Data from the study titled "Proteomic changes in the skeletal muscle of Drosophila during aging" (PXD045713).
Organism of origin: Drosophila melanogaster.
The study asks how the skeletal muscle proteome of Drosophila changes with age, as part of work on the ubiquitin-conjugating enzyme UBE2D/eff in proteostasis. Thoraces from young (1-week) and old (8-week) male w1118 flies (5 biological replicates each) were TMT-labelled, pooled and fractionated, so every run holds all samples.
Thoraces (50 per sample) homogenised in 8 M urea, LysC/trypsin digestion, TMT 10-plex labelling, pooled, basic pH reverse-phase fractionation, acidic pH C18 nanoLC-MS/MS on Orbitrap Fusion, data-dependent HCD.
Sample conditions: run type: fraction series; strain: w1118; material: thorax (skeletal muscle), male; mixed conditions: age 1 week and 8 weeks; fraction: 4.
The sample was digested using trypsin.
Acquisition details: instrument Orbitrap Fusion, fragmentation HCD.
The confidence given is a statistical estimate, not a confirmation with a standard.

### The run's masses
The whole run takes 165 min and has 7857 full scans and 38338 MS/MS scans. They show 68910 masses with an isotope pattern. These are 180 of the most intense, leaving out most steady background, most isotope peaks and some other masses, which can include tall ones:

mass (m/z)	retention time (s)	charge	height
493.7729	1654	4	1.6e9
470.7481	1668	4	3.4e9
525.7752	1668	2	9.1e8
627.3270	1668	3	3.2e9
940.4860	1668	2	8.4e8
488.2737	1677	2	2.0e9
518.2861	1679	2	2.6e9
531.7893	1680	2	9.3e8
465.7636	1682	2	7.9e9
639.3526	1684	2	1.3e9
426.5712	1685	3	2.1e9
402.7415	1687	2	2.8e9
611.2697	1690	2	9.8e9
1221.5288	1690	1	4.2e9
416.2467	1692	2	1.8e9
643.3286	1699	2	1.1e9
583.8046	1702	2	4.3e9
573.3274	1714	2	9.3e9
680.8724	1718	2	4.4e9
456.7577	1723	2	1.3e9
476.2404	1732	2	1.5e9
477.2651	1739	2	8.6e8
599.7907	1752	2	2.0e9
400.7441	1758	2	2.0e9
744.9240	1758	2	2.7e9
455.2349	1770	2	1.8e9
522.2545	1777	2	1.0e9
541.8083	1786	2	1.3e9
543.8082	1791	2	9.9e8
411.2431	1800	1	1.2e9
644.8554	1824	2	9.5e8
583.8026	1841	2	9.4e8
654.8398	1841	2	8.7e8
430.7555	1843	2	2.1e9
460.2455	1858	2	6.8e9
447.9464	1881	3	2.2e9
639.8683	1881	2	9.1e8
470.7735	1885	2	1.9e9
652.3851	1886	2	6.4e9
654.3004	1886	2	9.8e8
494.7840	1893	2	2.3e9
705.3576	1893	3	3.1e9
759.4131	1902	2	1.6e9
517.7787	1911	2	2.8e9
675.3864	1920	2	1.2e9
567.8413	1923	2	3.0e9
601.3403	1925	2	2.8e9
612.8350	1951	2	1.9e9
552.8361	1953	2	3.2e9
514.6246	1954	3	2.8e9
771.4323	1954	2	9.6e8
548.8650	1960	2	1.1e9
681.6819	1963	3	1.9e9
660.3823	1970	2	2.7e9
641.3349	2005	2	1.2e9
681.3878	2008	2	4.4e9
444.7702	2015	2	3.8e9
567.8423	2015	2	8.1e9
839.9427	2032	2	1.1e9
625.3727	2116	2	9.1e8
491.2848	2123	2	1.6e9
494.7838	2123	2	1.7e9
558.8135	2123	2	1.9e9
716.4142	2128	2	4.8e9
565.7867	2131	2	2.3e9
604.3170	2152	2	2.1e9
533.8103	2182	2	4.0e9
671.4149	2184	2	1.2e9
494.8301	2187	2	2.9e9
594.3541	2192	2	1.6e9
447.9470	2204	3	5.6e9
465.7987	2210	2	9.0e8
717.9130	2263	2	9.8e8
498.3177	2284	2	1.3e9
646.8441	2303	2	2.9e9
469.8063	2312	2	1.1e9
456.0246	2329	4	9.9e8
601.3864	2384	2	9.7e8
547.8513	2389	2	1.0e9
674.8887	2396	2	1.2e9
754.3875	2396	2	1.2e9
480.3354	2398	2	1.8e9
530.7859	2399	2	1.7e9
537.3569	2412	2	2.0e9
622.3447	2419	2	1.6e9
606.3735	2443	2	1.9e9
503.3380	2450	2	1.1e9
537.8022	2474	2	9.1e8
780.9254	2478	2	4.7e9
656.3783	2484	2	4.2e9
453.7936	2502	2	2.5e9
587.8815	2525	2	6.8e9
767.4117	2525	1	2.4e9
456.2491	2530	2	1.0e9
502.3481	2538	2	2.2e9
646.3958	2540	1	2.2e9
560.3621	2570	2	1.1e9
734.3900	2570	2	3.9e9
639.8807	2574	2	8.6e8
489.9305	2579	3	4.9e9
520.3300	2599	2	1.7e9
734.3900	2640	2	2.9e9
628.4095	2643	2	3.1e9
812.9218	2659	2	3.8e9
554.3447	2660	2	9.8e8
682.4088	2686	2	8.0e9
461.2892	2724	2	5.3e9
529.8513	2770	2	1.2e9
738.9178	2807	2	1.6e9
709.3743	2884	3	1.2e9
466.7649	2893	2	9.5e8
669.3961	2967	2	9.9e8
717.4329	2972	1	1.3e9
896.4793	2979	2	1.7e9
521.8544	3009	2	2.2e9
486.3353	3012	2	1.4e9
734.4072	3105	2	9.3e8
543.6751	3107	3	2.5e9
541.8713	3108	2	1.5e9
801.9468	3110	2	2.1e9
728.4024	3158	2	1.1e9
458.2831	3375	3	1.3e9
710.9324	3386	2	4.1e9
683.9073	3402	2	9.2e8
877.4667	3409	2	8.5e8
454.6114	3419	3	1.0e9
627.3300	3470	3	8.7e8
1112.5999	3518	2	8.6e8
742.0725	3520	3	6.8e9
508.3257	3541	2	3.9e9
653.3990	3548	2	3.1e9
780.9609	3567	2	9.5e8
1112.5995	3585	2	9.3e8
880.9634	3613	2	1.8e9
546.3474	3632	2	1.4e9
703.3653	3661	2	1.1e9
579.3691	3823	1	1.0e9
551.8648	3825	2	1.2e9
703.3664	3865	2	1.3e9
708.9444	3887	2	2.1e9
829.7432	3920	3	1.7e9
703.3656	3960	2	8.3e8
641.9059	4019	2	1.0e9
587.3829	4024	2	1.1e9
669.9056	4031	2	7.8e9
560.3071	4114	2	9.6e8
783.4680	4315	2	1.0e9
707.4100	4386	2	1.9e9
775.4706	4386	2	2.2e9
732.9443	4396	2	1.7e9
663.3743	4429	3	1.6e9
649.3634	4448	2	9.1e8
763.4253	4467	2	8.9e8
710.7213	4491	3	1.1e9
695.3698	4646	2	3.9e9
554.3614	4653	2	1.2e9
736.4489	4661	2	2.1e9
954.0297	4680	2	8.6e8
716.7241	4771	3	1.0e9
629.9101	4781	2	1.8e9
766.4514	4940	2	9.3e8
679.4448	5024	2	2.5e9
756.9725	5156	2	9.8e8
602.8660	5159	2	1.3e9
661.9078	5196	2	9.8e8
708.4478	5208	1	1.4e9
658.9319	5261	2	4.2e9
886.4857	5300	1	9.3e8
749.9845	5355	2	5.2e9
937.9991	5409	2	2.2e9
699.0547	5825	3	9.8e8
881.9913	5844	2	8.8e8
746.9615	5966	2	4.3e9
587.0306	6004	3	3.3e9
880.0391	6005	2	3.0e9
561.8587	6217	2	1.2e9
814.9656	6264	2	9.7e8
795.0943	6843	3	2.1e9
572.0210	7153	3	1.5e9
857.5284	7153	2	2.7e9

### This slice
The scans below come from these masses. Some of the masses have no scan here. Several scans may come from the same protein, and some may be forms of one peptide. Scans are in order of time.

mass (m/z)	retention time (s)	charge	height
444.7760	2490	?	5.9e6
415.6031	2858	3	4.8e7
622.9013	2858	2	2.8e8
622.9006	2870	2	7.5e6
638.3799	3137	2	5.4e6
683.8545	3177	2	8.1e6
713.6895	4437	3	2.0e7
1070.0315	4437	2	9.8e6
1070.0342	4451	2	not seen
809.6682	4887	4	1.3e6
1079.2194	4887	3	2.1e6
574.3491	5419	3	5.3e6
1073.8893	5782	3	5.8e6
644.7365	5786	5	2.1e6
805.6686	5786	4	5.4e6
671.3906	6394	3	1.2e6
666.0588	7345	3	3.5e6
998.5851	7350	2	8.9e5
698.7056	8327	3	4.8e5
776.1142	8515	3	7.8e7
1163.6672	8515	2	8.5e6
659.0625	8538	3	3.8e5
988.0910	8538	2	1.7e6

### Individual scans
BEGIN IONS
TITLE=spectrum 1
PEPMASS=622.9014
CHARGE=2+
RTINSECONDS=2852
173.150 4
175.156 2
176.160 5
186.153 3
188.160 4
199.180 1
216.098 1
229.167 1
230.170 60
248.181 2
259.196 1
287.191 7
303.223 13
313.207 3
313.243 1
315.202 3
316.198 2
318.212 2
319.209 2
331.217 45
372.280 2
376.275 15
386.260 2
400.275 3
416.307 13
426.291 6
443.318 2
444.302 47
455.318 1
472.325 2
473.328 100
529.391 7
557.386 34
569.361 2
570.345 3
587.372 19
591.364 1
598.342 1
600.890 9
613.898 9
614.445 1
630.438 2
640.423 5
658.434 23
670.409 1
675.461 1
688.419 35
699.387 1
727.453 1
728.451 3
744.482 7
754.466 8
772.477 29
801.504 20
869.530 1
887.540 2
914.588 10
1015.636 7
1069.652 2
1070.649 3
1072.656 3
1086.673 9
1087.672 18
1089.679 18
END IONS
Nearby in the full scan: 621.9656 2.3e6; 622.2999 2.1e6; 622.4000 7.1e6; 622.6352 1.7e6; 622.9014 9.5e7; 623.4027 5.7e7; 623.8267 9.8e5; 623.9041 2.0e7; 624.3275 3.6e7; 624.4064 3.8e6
Peptide: (+229.16)-TIITNPK(+229.16)
Confidence in the match: 99%
Protein: SD01527p (vib, Q8T3L2)
Matched peaks: internal-TN (216.098) | cleaved tag (230.170) | a1 (303.223) | b1 (331.217) | y1 (376.275) | a2 (416.307) | b2-H2O (426.291) | b2 (444.302) | y2-H2O (455.318) | y2 (473.328) | a3 (529.391) | b3 (557.386) | y3-H2O (569.361) | y3-NH3 (570.345) | y3 (587.372) | precursor-H2O^2 (613.898) | a4 (630.438) | b4-H2O (640.423) | b4 (658.434) | y4-H2O (670.409) | y4 (688.419) | a5 (744.482) | b5-H2O (754.466) | b5 (772.477) | y5 (801.504) | b6 (869.530) | y6 (914.588)

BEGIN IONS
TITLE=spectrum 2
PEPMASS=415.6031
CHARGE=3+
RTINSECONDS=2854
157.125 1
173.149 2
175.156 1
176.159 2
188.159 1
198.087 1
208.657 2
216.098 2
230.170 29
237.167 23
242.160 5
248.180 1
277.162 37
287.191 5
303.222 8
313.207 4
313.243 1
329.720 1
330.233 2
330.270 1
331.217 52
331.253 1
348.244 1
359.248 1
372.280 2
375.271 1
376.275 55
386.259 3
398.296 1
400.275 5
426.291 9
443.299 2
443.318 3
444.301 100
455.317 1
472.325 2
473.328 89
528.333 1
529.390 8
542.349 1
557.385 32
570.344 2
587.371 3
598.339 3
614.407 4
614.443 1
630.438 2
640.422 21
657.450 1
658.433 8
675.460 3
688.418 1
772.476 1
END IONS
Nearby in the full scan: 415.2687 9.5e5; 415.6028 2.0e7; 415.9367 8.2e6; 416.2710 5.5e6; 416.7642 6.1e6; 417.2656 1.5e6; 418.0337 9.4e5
Same neutral mass as scan 1, at another charge and at about the same time. Recurring here: scan 1's b2, b3, b4, b5, y1, y2, y3 and y4.
Peptide: (+229.16)-TIITNPK(+229.16)
Confidence in the match: 99%
Protein: SD01527p (vib, Q8T3L2)
Matched peaks: internal-TN-H2O (198.087) | internal-TN (216.098) | cleaved tag (230.170) | y2^2 (237.167) | a1 (303.222) | b1 (331.217) | y1-NH3 (359.248) | y1 (376.275) | b2-H2O (426.291) | b2 (444.301) | y2-H2O (455.317) | y2 (473.328) | a3 (529.390) | b3 (557.385) | y3-NH3 (570.344) | y3 (587.371) | a4 (630.438) | b4-H2O (640.422) | b4 (658.433) | y4 (688.418) | b5 (772.476)

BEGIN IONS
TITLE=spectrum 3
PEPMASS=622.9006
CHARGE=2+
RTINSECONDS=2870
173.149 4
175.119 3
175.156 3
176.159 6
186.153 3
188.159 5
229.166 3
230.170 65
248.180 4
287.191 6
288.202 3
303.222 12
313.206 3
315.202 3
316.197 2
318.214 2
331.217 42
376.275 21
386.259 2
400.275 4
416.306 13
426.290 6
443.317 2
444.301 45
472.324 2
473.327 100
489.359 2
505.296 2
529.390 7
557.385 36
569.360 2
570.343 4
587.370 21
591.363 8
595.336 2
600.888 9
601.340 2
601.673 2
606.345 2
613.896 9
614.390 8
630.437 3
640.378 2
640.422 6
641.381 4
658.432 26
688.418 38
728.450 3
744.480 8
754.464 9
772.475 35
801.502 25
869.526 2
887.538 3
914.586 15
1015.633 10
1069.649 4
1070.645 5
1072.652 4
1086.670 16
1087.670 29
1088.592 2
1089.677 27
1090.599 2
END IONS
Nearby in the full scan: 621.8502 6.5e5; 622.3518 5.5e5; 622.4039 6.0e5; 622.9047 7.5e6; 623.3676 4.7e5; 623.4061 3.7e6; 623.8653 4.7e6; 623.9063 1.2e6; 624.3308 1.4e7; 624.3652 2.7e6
The same neutral mass as scan 2, at another charge and at about the same time. Recurring here: that scan's b2, b3, b4, b5, y1, y2, y3 and y4.
Peptide: (+229.16)-TIITNPK(+229.16)
Confidence in the match: 99%
Protein: SD01527p (vib, Q8T3L2)
Matched peaks: cleaved tag (230.170) | a1 (303.222) | b1 (331.217) | y1 (376.275) | a2 (416.306) | b2-H2O (426.290) | b2 (444.301) | y2 (473.327) | a3 (529.390) | b3 (557.385) | y3-H2O (569.360) | y3-NH3 (570.343) | y3 (587.370) | precursor-H2O^2 (613.896) | precursor-NH3^2 (614.390) | a4 (630.437) | b4-H2O (640.422) | b4 (658.432) | y4 (688.418) | a5 (744.480) | b5-H2O (754.464) | b5 (772.475) | y5 (801.502) | b6 (869.526) | y6 (914.586)

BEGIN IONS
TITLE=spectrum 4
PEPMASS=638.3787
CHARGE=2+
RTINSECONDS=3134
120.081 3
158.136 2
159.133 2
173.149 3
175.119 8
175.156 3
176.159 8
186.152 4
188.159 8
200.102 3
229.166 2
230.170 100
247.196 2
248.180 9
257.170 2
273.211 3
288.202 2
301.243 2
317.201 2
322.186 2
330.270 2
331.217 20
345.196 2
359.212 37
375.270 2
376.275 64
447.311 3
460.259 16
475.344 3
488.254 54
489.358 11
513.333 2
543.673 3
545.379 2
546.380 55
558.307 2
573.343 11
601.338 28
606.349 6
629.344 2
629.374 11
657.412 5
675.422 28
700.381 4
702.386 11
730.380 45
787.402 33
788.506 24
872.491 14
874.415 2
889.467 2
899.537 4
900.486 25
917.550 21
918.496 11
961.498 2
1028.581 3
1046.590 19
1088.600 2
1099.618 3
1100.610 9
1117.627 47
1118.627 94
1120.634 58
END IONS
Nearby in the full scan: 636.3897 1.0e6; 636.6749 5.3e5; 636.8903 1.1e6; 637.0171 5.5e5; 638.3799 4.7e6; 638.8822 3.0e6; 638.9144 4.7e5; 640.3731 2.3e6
Peptide: (+229.16)-EELEGLK(+229.16)
Confidence in the match: 99%
Protein: Nucleolar complex protein 2 (Noc2, Q9VIF0)
Matched peaks: cleaved tag (230.170) | a1 (331.217) | b1 (359.212) | y1 (376.275) | a2 (460.259) | b2 (488.254) | y2 (489.358) | y3 (546.380) | a3 (573.343) | b3 (601.338) | precursor-H2O^2 (629.374) | y4-H2O (657.412) | y4 (675.422) | a4 (702.386) | b4 (730.380) | b5 (787.402) | y5 (788.506) | a6 (872.491) | y6-H2O (899.537) | b6 (900.486) | y6 (917.550)

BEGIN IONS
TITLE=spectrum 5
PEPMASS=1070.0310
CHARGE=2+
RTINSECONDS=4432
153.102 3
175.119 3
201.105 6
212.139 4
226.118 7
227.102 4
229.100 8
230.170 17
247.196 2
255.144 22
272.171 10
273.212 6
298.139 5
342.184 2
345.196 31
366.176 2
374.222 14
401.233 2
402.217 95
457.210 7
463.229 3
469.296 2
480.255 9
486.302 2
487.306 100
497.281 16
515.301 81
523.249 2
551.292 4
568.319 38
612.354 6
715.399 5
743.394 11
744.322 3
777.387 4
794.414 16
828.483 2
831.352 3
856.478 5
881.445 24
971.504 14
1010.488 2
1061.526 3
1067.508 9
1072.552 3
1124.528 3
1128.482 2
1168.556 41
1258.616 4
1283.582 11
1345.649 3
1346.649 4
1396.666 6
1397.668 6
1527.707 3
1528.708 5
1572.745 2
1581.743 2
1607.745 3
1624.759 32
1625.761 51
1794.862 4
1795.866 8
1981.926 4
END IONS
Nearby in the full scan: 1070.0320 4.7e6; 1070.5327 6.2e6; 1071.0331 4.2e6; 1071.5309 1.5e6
Peptide: (+229.16)-DGIPMLDTGESPEAPQPR
Confidence in the match: 99%
Protein: V-type proton ATPase subunit a (Vha100-1, Q9XZ10)
Matched peaks: y1 (175.119) | internal-PM-CO (201.105) | internal-PQ (226.118) | internal-PE (227.102) | internal-PM (229.100) | cleaved tag (230.170) | y2-NH3 (255.144) | y2 (272.171) | internal-PEA (298.139) | internal-IPM (342.184) | b1 (345.196) | a2 (374.222) | b2 (402.217) | internal-PMLD (457.210) | y4-NH3 (480.255) | a3 (487.306) | y4 (497.281) | b3 (515.301) | internal-PEAPQ (523.249) | y5-NH3 (551.292) | y5 (568.319) | b4 (612.354) | a5 (715.399) | b5 (743.394) | y7-NH3 (777.387) | y7 (794.414) | a6 (828.483) | b6 (856.478) | y8 (881.445) | b7 (971.504) | y9 (1010.488) | precursor-NH3^2 (1061.526) | y10 (1067.508) | b8 (1072.552) | y11 (1168.556) | b10 (1258.616) | y12 (1283.582) | b11 (1345.649) | b11 isotope (1346.649) | y13 (1396.666) | y13 isotope (1397.668) | y14 (1527.707) | y15-NH3 (1607.745) | y15 (1624.759) | y15 isotope (1625.761) | y17 (1794.862) | y17 isotope (1795.866)

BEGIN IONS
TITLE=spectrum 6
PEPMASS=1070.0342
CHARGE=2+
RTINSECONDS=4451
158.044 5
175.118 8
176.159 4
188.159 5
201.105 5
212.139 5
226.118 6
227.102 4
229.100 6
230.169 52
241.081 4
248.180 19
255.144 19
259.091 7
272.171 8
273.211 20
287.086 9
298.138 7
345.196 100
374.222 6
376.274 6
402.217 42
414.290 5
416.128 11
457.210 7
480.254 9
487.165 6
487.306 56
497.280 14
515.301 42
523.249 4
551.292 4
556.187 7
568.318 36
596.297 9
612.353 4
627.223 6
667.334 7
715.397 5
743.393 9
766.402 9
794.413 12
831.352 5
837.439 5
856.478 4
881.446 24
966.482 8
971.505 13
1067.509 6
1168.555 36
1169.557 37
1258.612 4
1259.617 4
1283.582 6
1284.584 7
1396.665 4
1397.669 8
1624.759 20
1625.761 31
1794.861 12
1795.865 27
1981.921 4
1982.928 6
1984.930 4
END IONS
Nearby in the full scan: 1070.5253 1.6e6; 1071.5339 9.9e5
Same precursor as scan 5 and at about the same time. Shared peaks include that scan's y7, y8, y10, y11, y12, y13, y15 and y17.
Peptide: (+229.16)-DGIPMLDTGESPEAPQPR
Confidence in the match: 99%
Protein: V-type proton ATPase subunit a (Vha100-1, Q9XZ10)
Matched peaks: y1 (175.118) | internal-PM-CO (201.105) | internal-PQ (226.118) | internal-PE (227.102) | internal-PM (229.100) | cleaved tag (230.169) | y2-NH3 (255.144) | y2 (272.171) | internal-PEA (298.138) | b1 (345.196) | a2 (374.222) | b2 (402.217) | internal-PMLD (457.210) | y4-NH3 (480.254) | a3 (487.306) | y4 (497.280) | b3 (515.301) | internal-PEAPQ (523.249) | y5-NH3 (551.292) | y5 (568.318) | b4 (612.353) | a5 (715.397) | b5 (743.393) | y7 (794.413) | b6 (856.478) | y8 (881.446) | b7 (971.505) | y10 (1067.509) | y11 (1168.555) | y11 isotope (1169.557) | b10 (1258.612) | b10 isotope (1259.617) | y12 (1283.582) | y12 isotope (1284.584) | y13 (1396.665) | y15 (1624.759) | y15 isotope (1625.761) | y17 (1794.861) | y17 isotope (1795.865)

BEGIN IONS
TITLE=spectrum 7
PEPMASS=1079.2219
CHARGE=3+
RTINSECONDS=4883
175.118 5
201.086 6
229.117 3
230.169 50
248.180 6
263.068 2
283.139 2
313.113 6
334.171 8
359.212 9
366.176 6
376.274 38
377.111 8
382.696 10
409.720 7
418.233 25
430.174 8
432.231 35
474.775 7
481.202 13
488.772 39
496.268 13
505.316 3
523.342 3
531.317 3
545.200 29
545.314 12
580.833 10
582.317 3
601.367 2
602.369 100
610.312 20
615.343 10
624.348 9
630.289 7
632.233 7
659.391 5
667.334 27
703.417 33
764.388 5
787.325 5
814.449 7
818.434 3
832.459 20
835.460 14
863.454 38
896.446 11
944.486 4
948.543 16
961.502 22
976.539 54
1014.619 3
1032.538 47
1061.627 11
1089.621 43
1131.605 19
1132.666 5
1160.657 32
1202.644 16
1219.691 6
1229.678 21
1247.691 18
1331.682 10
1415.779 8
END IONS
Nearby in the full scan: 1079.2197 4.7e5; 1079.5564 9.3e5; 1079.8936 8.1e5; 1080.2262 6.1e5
Peptide: (+229.16)-EHNGPVLIASPAGGM(+15.99)DIEAVAEETPEK(+229.16)
Confidence in the match: 99%
Protein: Succinate--CoA ligase [GDP-forming] subunit beta, mitochondrial (ScsbetaG, Q9V470)
Matched peaks: internal-EA (201.086) | internal-DI (229.117) | cleaved tag (230.169) | internal-M(+15.99)D (263.068) | internal-PAGG (283.139) | b4^2 (334.171) | b1 (359.212) | y1 (376.274) | internal-GGM(+15.99)D (377.111) | b5^2 (382.696) | internal-PAGGM(+15.99) (430.174) | b6^2 (432.231) | b7^2 (488.772) | b2 (496.268) | y2 (505.316) | internal-PAGGM(+15.99)D (545.200) | b8^2 (545.314) | b9^2 (580.833) | a3 (582.317) | y3 (602.369) | b3 (610.312) | b10-H2O^2 (615.343) | b10^2 (624.348) | b4 (667.334) | y4 (703.417) | b5 (764.388) | y5-H2O (814.449) | y5 (832.459) | a6 (835.460) | b6 (863.454) | b16^2 (896.446) | a7 (948.543) | y6 (961.502) | b7 (976.539) | y7 (1032.538) | a8 (1061.627) | b8 (1089.621) | y8 (1131.605) | a9 (1132.666) | b9 (1160.657) | y9 (1202.644) | a10 (1219.691) | b10-H2O (1229.678) | b10 (1247.691) | y10 (1331.682) | b12 (1415.779)

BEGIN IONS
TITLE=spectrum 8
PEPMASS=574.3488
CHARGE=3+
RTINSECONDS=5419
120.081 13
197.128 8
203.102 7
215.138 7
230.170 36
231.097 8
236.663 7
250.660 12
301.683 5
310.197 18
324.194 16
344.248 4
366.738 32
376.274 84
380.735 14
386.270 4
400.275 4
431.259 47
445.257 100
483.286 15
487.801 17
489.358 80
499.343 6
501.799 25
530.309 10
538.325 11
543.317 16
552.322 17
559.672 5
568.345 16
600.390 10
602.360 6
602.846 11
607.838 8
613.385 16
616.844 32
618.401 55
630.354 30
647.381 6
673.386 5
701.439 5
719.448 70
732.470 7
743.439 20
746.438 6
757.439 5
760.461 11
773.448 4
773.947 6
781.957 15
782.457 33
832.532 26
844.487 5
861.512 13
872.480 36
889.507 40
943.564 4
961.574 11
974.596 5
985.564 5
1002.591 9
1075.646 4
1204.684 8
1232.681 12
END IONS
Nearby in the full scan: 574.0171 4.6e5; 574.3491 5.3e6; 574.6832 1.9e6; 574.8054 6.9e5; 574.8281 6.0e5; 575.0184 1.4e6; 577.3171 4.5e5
Peptide: (+229.16)-RNFLELTELK(+229.16)
Confidence in the match: 99%
Protein: V-type proton ATPase subunit a (Vha100-1, Q9XZ10)
Matched peaks: imm F (120.081) | internal-LT-H2O (197.128) | internal-TE-CO (203.102) | internal-LT (215.138) | cleaved tag (230.170) | internal-TE (231.097) | b2^2 (250.660) | b3^2 (324.194) | y1 (376.274) | b4^2 (380.735) | b1 (386.270) | b5^2 (445.257) | b2-NH3 (483.286) | y2 (489.358) | b6^2 (501.799) | b7-H2O^2 (543.317) | b7^2 (552.322) | precursor-H2O^3 (568.345) | y3-H2O (600.390) | y8-H2O^2 (602.360) | b8-H2O^2 (607.838) | b8^2 (616.844) | y3 (618.401) | b3-NH3 (630.354) | b3 (647.381) | b9^2 (673.386) | y4-H2O (701.439) | y4 (719.448) | a4 (732.470) | b4-NH3 (743.439) | b4 (760.461) | y5 (832.532) | a5 (861.512) | b5-NH3 (872.480) | b5 (889.507) | y6-H2O (943.564) | y6 (961.574) | a6 (974.596) | b6-NH3 (985.564) | b6 (1002.591) | a8 (1204.684) | b8 (1232.681)

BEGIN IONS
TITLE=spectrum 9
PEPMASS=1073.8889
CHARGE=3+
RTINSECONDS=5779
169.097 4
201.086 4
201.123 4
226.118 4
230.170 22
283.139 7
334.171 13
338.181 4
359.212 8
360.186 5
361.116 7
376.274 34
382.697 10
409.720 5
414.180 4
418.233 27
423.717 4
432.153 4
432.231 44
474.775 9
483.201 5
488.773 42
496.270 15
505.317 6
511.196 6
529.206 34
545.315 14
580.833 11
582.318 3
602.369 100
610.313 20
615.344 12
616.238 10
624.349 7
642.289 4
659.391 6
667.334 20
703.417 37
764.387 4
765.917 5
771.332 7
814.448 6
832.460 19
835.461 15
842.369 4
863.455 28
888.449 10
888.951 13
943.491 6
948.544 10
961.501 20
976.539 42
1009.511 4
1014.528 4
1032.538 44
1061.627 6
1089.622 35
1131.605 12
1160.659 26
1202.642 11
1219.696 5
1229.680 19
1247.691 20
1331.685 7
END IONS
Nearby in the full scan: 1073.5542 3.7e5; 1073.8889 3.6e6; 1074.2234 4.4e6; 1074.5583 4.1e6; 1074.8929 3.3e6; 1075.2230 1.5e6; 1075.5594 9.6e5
Compared with scan 7, the neutral mass is about 16.00 Da lighter. The peaks in common include that scan's y3, y4, y5, y6, y7, y8, y9 and y10. Moved by the same mass, divided by the ion's charge: that scan's b16^2 to 888.449.
Peptide: (+229.16)-EHNGPVLIASPAGGMDIEAVAEETPEK(+229.16)
Confidence in the match: 99%
Protein: Succinate--CoA ligase [GDP-forming] subunit beta, mitochondrial (ScsbetaG, Q9V470)
Matched peaks: internal-PA (169.097) | internal-EA (201.086) | internal-PAG (226.118) | cleaved tag (230.170) | internal-PAGG (283.139) | b4^2 (334.171) | b1 (359.212) | internal-GGMD (361.116) | y1 (376.274) | b5^2 (382.697) | internal-PAGGM (414.180) | b6-NH3^2 (423.717) | b6^2 (432.231) | b7^2 (488.773) | b2 (496.270) | y2 (505.317) | internal-PAGGMD (529.206) | b8^2 (545.315) | b9^2 (580.833) | a3 (582.318) | y3 (602.369) | b3 (610.313) | b10-H2O^2 (615.344) | b10^2 (624.349) | b4 (667.334) | y4 (703.417) | b5 (764.387) | y5-H2O (814.448) | y5 (832.460) | a6 (835.461) | b6 (863.455) | b16^2 (888.449) | b16^2 isotope (888.951) | y6-H2O (943.491) | a7 (948.544) | y6 (961.501) | b7 (976.539) | b18^2 (1009.511) | y7-H2O (1014.528) | y7 (1032.538) | a8 (1061.627) | b8 (1089.622) | y8 (1131.605) | b9 (1160.659) | y9 (1202.642) | a10 (1219.696) | b10-H2O (1229.680) | b10 (1247.691) | y10 (1331.685)

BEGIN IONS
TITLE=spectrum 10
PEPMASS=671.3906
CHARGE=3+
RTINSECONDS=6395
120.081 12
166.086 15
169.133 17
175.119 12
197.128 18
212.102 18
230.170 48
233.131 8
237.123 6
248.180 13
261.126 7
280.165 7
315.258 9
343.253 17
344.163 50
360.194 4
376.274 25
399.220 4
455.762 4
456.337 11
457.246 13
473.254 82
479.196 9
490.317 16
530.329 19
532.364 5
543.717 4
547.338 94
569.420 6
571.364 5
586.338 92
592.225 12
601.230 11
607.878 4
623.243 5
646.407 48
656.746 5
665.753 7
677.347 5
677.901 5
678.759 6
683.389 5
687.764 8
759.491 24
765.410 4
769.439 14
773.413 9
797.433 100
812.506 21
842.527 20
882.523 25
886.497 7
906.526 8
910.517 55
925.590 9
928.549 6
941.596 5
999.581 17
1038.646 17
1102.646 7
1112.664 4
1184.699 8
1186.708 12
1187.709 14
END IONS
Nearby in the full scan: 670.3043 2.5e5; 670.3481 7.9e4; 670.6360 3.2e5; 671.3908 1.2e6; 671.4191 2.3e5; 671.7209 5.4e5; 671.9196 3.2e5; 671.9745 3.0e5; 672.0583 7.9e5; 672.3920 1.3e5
Peptide: (+229.16)-GADIPNIPVM(+15.99)LVGNK(+229.16)
Confidence in the match: 99%
Protein: FI18258p1 (Dmel\CG8500, Q9VH66)
Matched peaks: internal-PV-CO (169.133) | internal-PV (197.128) | internal-PN (212.102) | cleaved tag (230.170) | internal-M(+15.99)L-CO (233.131) | internal-M(+15.99)L (261.126) | internal-PVM(+15.99) (344.163) | internal-VM(+15.99)L (360.194) | y1 (376.274) | internal-IPVM(+15.99) (457.246) | b3 (473.254) | y2 (490.317) | y3 (547.338) | b4 (586.338) | y4 (646.407) | b5 (683.389) | y5 (759.491) | a6 (769.439) | b6 (797.433) | y6-CH4SO (842.527) | a7 (882.523) | y6 (906.526) | b7 (910.517) | y7-CH4SO (941.596) | y8-CH4SO (1038.646) | y8 (1102.646)

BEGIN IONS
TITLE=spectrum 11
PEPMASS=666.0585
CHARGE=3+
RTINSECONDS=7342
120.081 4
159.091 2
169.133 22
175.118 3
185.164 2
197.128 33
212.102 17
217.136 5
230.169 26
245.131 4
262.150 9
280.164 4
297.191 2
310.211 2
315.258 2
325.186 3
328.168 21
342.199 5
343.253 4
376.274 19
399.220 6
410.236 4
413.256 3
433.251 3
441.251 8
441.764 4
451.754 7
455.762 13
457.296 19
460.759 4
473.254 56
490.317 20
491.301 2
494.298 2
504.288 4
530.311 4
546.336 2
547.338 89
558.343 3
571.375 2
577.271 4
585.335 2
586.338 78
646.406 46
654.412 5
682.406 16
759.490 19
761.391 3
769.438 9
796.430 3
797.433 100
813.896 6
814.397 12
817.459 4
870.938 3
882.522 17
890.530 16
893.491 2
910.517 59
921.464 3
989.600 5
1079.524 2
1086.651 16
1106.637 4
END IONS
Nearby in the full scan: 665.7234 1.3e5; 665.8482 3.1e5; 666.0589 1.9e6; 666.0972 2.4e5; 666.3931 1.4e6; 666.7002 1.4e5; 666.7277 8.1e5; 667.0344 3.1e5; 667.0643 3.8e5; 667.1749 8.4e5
Relative to scan 10, this peptide measures about 16.00 Da lighter. The peaks in common include scan 10's b4, b6, b7, y1, y2, y3, y4 and y5. Shifted by that mass: that scan's y6 to 890.530, y8 to 1086.651.
Peptide: (+229.16)-GADIPNIPVMLVGNK(+229.16)
Confidence in the match: 99%
Protein: FI18258p1 (Dmel\CG8500, Q9VH66)
Matched peaks: internal-PV-CO (169.133) | internal-PV (197.128) | internal-PN (212.102) | internal-ML-CO (217.136) | cleaved tag (230.169) | internal-ML (245.131) | internal-IPV (310.211) | internal-IPN (325.186) | internal-PVM (328.168) | y1 (376.274) | internal-IPVM (441.251) | b3 (473.254) | y2 (490.317) | y3-NH3 (530.311) | y3 (547.338) | a4 (558.343) | b4 (586.338) | y4 (646.406) | y5 (759.490) | a6 (769.438) | b6 (797.433) | a7 (882.522) | y6 (890.530) | b7-NH3 (893.491) | b7 (910.517) | y7 (989.600) | y8 (1086.651) | b9 (1106.637)

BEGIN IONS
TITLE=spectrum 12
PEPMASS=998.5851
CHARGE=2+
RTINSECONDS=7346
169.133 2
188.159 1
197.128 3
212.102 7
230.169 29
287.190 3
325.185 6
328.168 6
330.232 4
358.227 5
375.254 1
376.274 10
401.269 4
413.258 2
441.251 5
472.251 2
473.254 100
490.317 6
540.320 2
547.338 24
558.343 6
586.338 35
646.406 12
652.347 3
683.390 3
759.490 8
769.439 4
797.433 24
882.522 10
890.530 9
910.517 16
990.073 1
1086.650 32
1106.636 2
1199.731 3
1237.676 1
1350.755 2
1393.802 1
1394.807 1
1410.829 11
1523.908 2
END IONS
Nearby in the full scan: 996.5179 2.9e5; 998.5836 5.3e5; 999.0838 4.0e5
The same neutral mass as scan 11, in a different charge state and at about the same time. The peaks in common include that scan's b9, y1, y2, y3, y4, y5, y6 and y8.
Peptide: (+229.16)-GADIPNIPVMLVGNK(+229.16)
Confidence in the match: 99%
Protein: FI18258p1 (Dmel\CG8500, Q9VH66)
Matched peaks: internal-PV-CO (169.133) | internal-PV (197.128) | internal-PN (212.102) | cleaved tag (230.169) | b1 (287.190) | internal-IPN (325.185) | internal-PVM (328.168) | a2 (330.232) | b2 (358.227) | y1 (376.274) | internal-IPVM (441.251) | b3 (473.254) | y2 (490.317) | internal-PVMLV (540.320) | y3 (547.338) | a4 (558.343) | b4 (586.338) | y4 (646.406) | internal-PNIPVM (652.347) | b5 (683.390) | y5 (759.490) | a6 (769.439) | b6 (797.433) | a7 (882.522) | y6 (890.530) | b7 (910.517) | precursor-NH3^2 (990.073) | y8 (1086.650) | b9 (1106.636) | y9 (1199.731) | b10 (1237.676) | b11 (1350.755) | y11-NH3 (1393.802) | y11-NH3 isotope (1394.807) | y11 (1410.829) | y12 (1523.908)

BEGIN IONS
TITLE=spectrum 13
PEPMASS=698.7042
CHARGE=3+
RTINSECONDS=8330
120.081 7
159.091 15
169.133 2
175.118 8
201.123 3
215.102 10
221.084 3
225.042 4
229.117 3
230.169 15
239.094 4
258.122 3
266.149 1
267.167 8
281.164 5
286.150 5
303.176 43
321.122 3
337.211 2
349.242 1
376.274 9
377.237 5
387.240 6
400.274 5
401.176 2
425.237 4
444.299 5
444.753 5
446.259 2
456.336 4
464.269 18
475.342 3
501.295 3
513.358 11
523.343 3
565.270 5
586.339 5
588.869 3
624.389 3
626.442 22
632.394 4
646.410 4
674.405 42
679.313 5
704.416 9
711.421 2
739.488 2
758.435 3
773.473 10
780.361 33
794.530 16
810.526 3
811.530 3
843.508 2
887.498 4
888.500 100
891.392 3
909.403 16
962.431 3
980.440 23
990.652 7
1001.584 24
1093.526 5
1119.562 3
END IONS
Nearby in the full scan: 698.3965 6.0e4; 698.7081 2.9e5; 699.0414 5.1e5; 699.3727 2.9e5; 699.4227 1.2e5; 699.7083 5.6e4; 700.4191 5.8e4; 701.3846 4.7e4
Peptide: (+229.16)-FSPLVDLIAETNFDQR
Confidence in the match: 99%
Protein: ATP-dependent 6-phosphofructokinase (Pfk, P52034)
Matched peaks: imm F (120.081) | y1 (175.118) | internal-DL-CO (201.123) | internal-VD (215.102) | internal-DL (229.117) | cleaved tag (230.169) | y2-NH3 (286.150) | y2 (303.176) | a1 (349.242) | b1 (377.237) | y3-NH3 (401.176) | internal-PLVD (425.237) | b2-H2O (446.259) | b2 (464.269) | y4 (565.270) | a4 (646.410) | b4 (674.405) | y5 (679.313) | b5 (773.473) | y6 (780.361) | b6 (888.500) | y7-H2O (891.392) | y7 (909.403) | y8-H2O (962.431) | y8 (980.440) | b7 (1001.584) | y9 (1093.526)

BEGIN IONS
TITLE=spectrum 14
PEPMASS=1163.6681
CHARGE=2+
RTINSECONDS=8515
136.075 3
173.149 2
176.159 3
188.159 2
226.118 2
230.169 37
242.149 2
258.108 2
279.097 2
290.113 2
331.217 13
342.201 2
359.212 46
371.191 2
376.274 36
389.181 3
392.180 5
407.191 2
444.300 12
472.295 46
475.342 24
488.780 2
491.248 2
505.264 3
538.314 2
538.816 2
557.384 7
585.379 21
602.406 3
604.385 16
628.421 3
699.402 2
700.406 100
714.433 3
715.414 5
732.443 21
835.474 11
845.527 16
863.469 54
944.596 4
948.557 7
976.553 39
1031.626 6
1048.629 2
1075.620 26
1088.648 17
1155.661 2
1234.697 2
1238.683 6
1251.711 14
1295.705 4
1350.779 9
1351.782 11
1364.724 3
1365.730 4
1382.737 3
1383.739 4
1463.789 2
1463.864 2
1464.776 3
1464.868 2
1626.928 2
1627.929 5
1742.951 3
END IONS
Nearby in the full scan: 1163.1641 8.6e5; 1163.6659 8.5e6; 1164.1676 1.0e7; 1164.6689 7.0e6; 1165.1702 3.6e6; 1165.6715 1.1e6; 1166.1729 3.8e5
Peptide: (+229.16)-ELIDYIVYGSVIQEVK(+229.16)
Confidence in the match: 99%
Protein: acetyl-CoA C-acyltransferase (Mtpbeta, O77466)
Matched peaks: imm Y (136.075) | cleaved tag (230.169) | internal-IQ (242.149) | internal-QE (258.108) | internal-DY (279.097) | a1 (331.217) | internal-LID (342.201) | b1 (359.212) | internal-IQE (371.191) | y1 (376.274) | internal-IDY (392.180) | internal-VYGS (407.191) | a2 (444.300) | b2 (472.295) | y2 (475.342) | internal-DYIV (491.248) | internal-LIDY (505.264) | a3 (557.384) | b3 (585.379) | y3 (604.385) | b4 (700.406) | y4-H2O (714.433) | y4-NH3 (715.414) | y4 (732.443) | a5 (835.474) | y5 (845.527) | b5 (863.469) | y6 (944.596) | a6 (948.557) | b6 (976.553) | y7 (1031.626) | b7 (1075.620) | y8 (1088.648) | b8 (1238.683) | y9 (1251.711) | b9 (1295.705) | y10 (1350.779) | y10 isotope (1351.782) | b10-H2O (1364.724) | b10-H2O isotope (1365.730) | b10 (1382.737) | b10 isotope (1383.739) | b11-H2O (1463.789) | y11 (1463.864) | y11 isotope (1464.868) | y12 (1626.928)

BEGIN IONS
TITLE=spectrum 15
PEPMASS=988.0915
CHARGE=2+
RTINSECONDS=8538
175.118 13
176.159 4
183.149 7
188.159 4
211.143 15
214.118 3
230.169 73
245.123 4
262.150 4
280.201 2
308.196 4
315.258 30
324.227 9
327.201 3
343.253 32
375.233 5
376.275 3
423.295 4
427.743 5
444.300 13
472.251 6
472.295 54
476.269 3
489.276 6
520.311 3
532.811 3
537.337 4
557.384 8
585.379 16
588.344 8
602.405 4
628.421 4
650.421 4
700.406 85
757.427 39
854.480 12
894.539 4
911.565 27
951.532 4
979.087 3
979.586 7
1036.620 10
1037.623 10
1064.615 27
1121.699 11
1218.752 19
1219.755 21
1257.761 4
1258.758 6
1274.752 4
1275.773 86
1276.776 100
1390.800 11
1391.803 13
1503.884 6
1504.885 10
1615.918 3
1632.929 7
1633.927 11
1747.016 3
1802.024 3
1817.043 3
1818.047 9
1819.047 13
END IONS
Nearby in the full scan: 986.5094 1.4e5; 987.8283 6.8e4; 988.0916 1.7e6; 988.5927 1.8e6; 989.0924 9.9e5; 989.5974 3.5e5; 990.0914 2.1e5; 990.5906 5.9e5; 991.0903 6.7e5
Peptide: (+229.16)-IELDGPPIPLIVNLSR
Confidence in the match: 99%
Protein: Dosage compensation regulator mle (mle, P24785)
Matched peaks: y1 (175.118) | internal-PI-CO (183.149) | internal-PI (211.143) | internal-VN (214.118) | cleaved tag (230.169) | y2-NH3 (245.123) | y2 (262.150) | internal-PPI (308.196) | a1 (315.258) | internal-IPL (324.227) | internal-IVN (327.201) | b1 (343.253) | y3 (375.233) | internal-PLIV (423.295) | a2 (444.300) | y4-NH3 (472.251) | b2 (472.295) | y4 (489.276) | internal-PLIVN (537.337) | a3 (557.384) | b3 (585.379) | y5 (588.344) | internal-PLIVNL (650.421) | b4 (700.406) | b5 (757.427) | b6 (854.480) | y8-NH3 (894.539) | y8 (911.565) | b7 (951.532) | precursor-H2O^2 (979.087) | a8 (1036.620) | a8 isotope (1037.623) | b8 (1064.615) | y10 (1121.699) | y11 (1218.752) | y11 isotope (1219.755) | y12-H2O (1257.761) | y12-NH3 (1258.758) | b10 (1274.752) | y12 (1275.773) | y12 isotope (1276.776) | y13 (1390.800) | y13 isotope (1391.803) | y14 (1503.884) | y14 isotope (1504.885) | y15 (1632.929) | y15 isotope (1633.927)

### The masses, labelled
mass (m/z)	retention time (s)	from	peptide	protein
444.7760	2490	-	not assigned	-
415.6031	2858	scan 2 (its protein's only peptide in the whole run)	(+229.16)-TIITNPK(+229.16)	vib (rests on one peptide)
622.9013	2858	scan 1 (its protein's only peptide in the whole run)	(+229.16)-TIITNPK(+229.16)	vib (rests on one peptide)
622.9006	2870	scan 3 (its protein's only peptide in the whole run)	(+229.16)-TIITNPK(+229.16)	vib (rests on one peptide)
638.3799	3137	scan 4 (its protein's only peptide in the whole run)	(+229.16)-EELEGLK(+229.16)	Noc2 (rests on one peptide)
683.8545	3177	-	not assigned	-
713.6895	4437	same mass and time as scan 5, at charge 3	(+229.16)-DGIPMLDTGESPEAPQPR	Vha100-1
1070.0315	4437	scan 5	(+229.16)-DGIPMLDTGESPEAPQPR	Vha100-1
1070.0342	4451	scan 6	(+229.16)-DGIPMLDTGESPEAPQPR	Vha100-1
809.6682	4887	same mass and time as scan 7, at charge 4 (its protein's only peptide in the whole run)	(+229.16)-EHNGPVLIASPAGGM(+15.99)DIEAVAEETPEK(+229.16)	ScsbetaG (rests on one peptide)
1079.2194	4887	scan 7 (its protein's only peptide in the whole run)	(+229.16)-EHNGPVLIASPAGGM(+15.99)DIEAVAEETPEK(+229.16)	ScsbetaG (rests on one peptide)
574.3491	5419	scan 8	(+229.16)-RNFLELTELK(+229.16)	Vha100-1
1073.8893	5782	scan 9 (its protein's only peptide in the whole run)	(+229.16)-EHNGPVLIASPAGGMDIEAVAEETPEK(+229.16)	ScsbetaG (rests on one peptide)
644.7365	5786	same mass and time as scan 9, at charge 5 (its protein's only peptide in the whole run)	(+229.16)-EHNGPVLIASPAGGMDIEAVAEETPEK(+229.16)	ScsbetaG (rests on one peptide)
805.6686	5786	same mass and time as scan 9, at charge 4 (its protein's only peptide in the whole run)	(+229.16)-EHNGPVLIASPAGGMDIEAVAEETPEK(+229.16)	ScsbetaG (rests on one peptide)
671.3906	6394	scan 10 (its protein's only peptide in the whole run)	(+229.16)-GADIPNIPVM(+15.99)LVGNK(+229.16)	FI18258p1 (Q9VH66) (rests on one peptide)
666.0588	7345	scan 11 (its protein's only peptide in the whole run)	(+229.16)-GADIPNIPVMLVGNK(+229.16)	FI18258p1 (Q9VH66) (rests on one peptide)
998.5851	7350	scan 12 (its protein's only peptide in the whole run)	(+229.16)-GADIPNIPVMLVGNK(+229.16)	FI18258p1 (Q9VH66) (rests on one peptide)
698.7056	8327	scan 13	(+229.16)-FSPLVDLIAETNFDQR	Pfk
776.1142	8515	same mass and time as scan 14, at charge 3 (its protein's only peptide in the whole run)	(+229.16)-ELIDYIVYGSVIQEVK(+229.16)	Mtpbeta (rests on one peptide)
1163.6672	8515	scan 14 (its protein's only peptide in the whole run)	(+229.16)-ELIDYIVYGSVIQEVK(+229.16)	Mtpbeta (rests on one peptide)
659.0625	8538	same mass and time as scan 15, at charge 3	(+229.16)-IELDGPPIPLIVNLSR	mle
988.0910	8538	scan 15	(+229.16)-IELDGPPIPLIVNLSR	mle

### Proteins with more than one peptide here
- Scans 5, 6 and 8: 2 peptides of V-type proton ATPase subunit a (Vha100-1, Q9XZ10). These scans cover residues 75-92 and 120-129 of its 855 residues.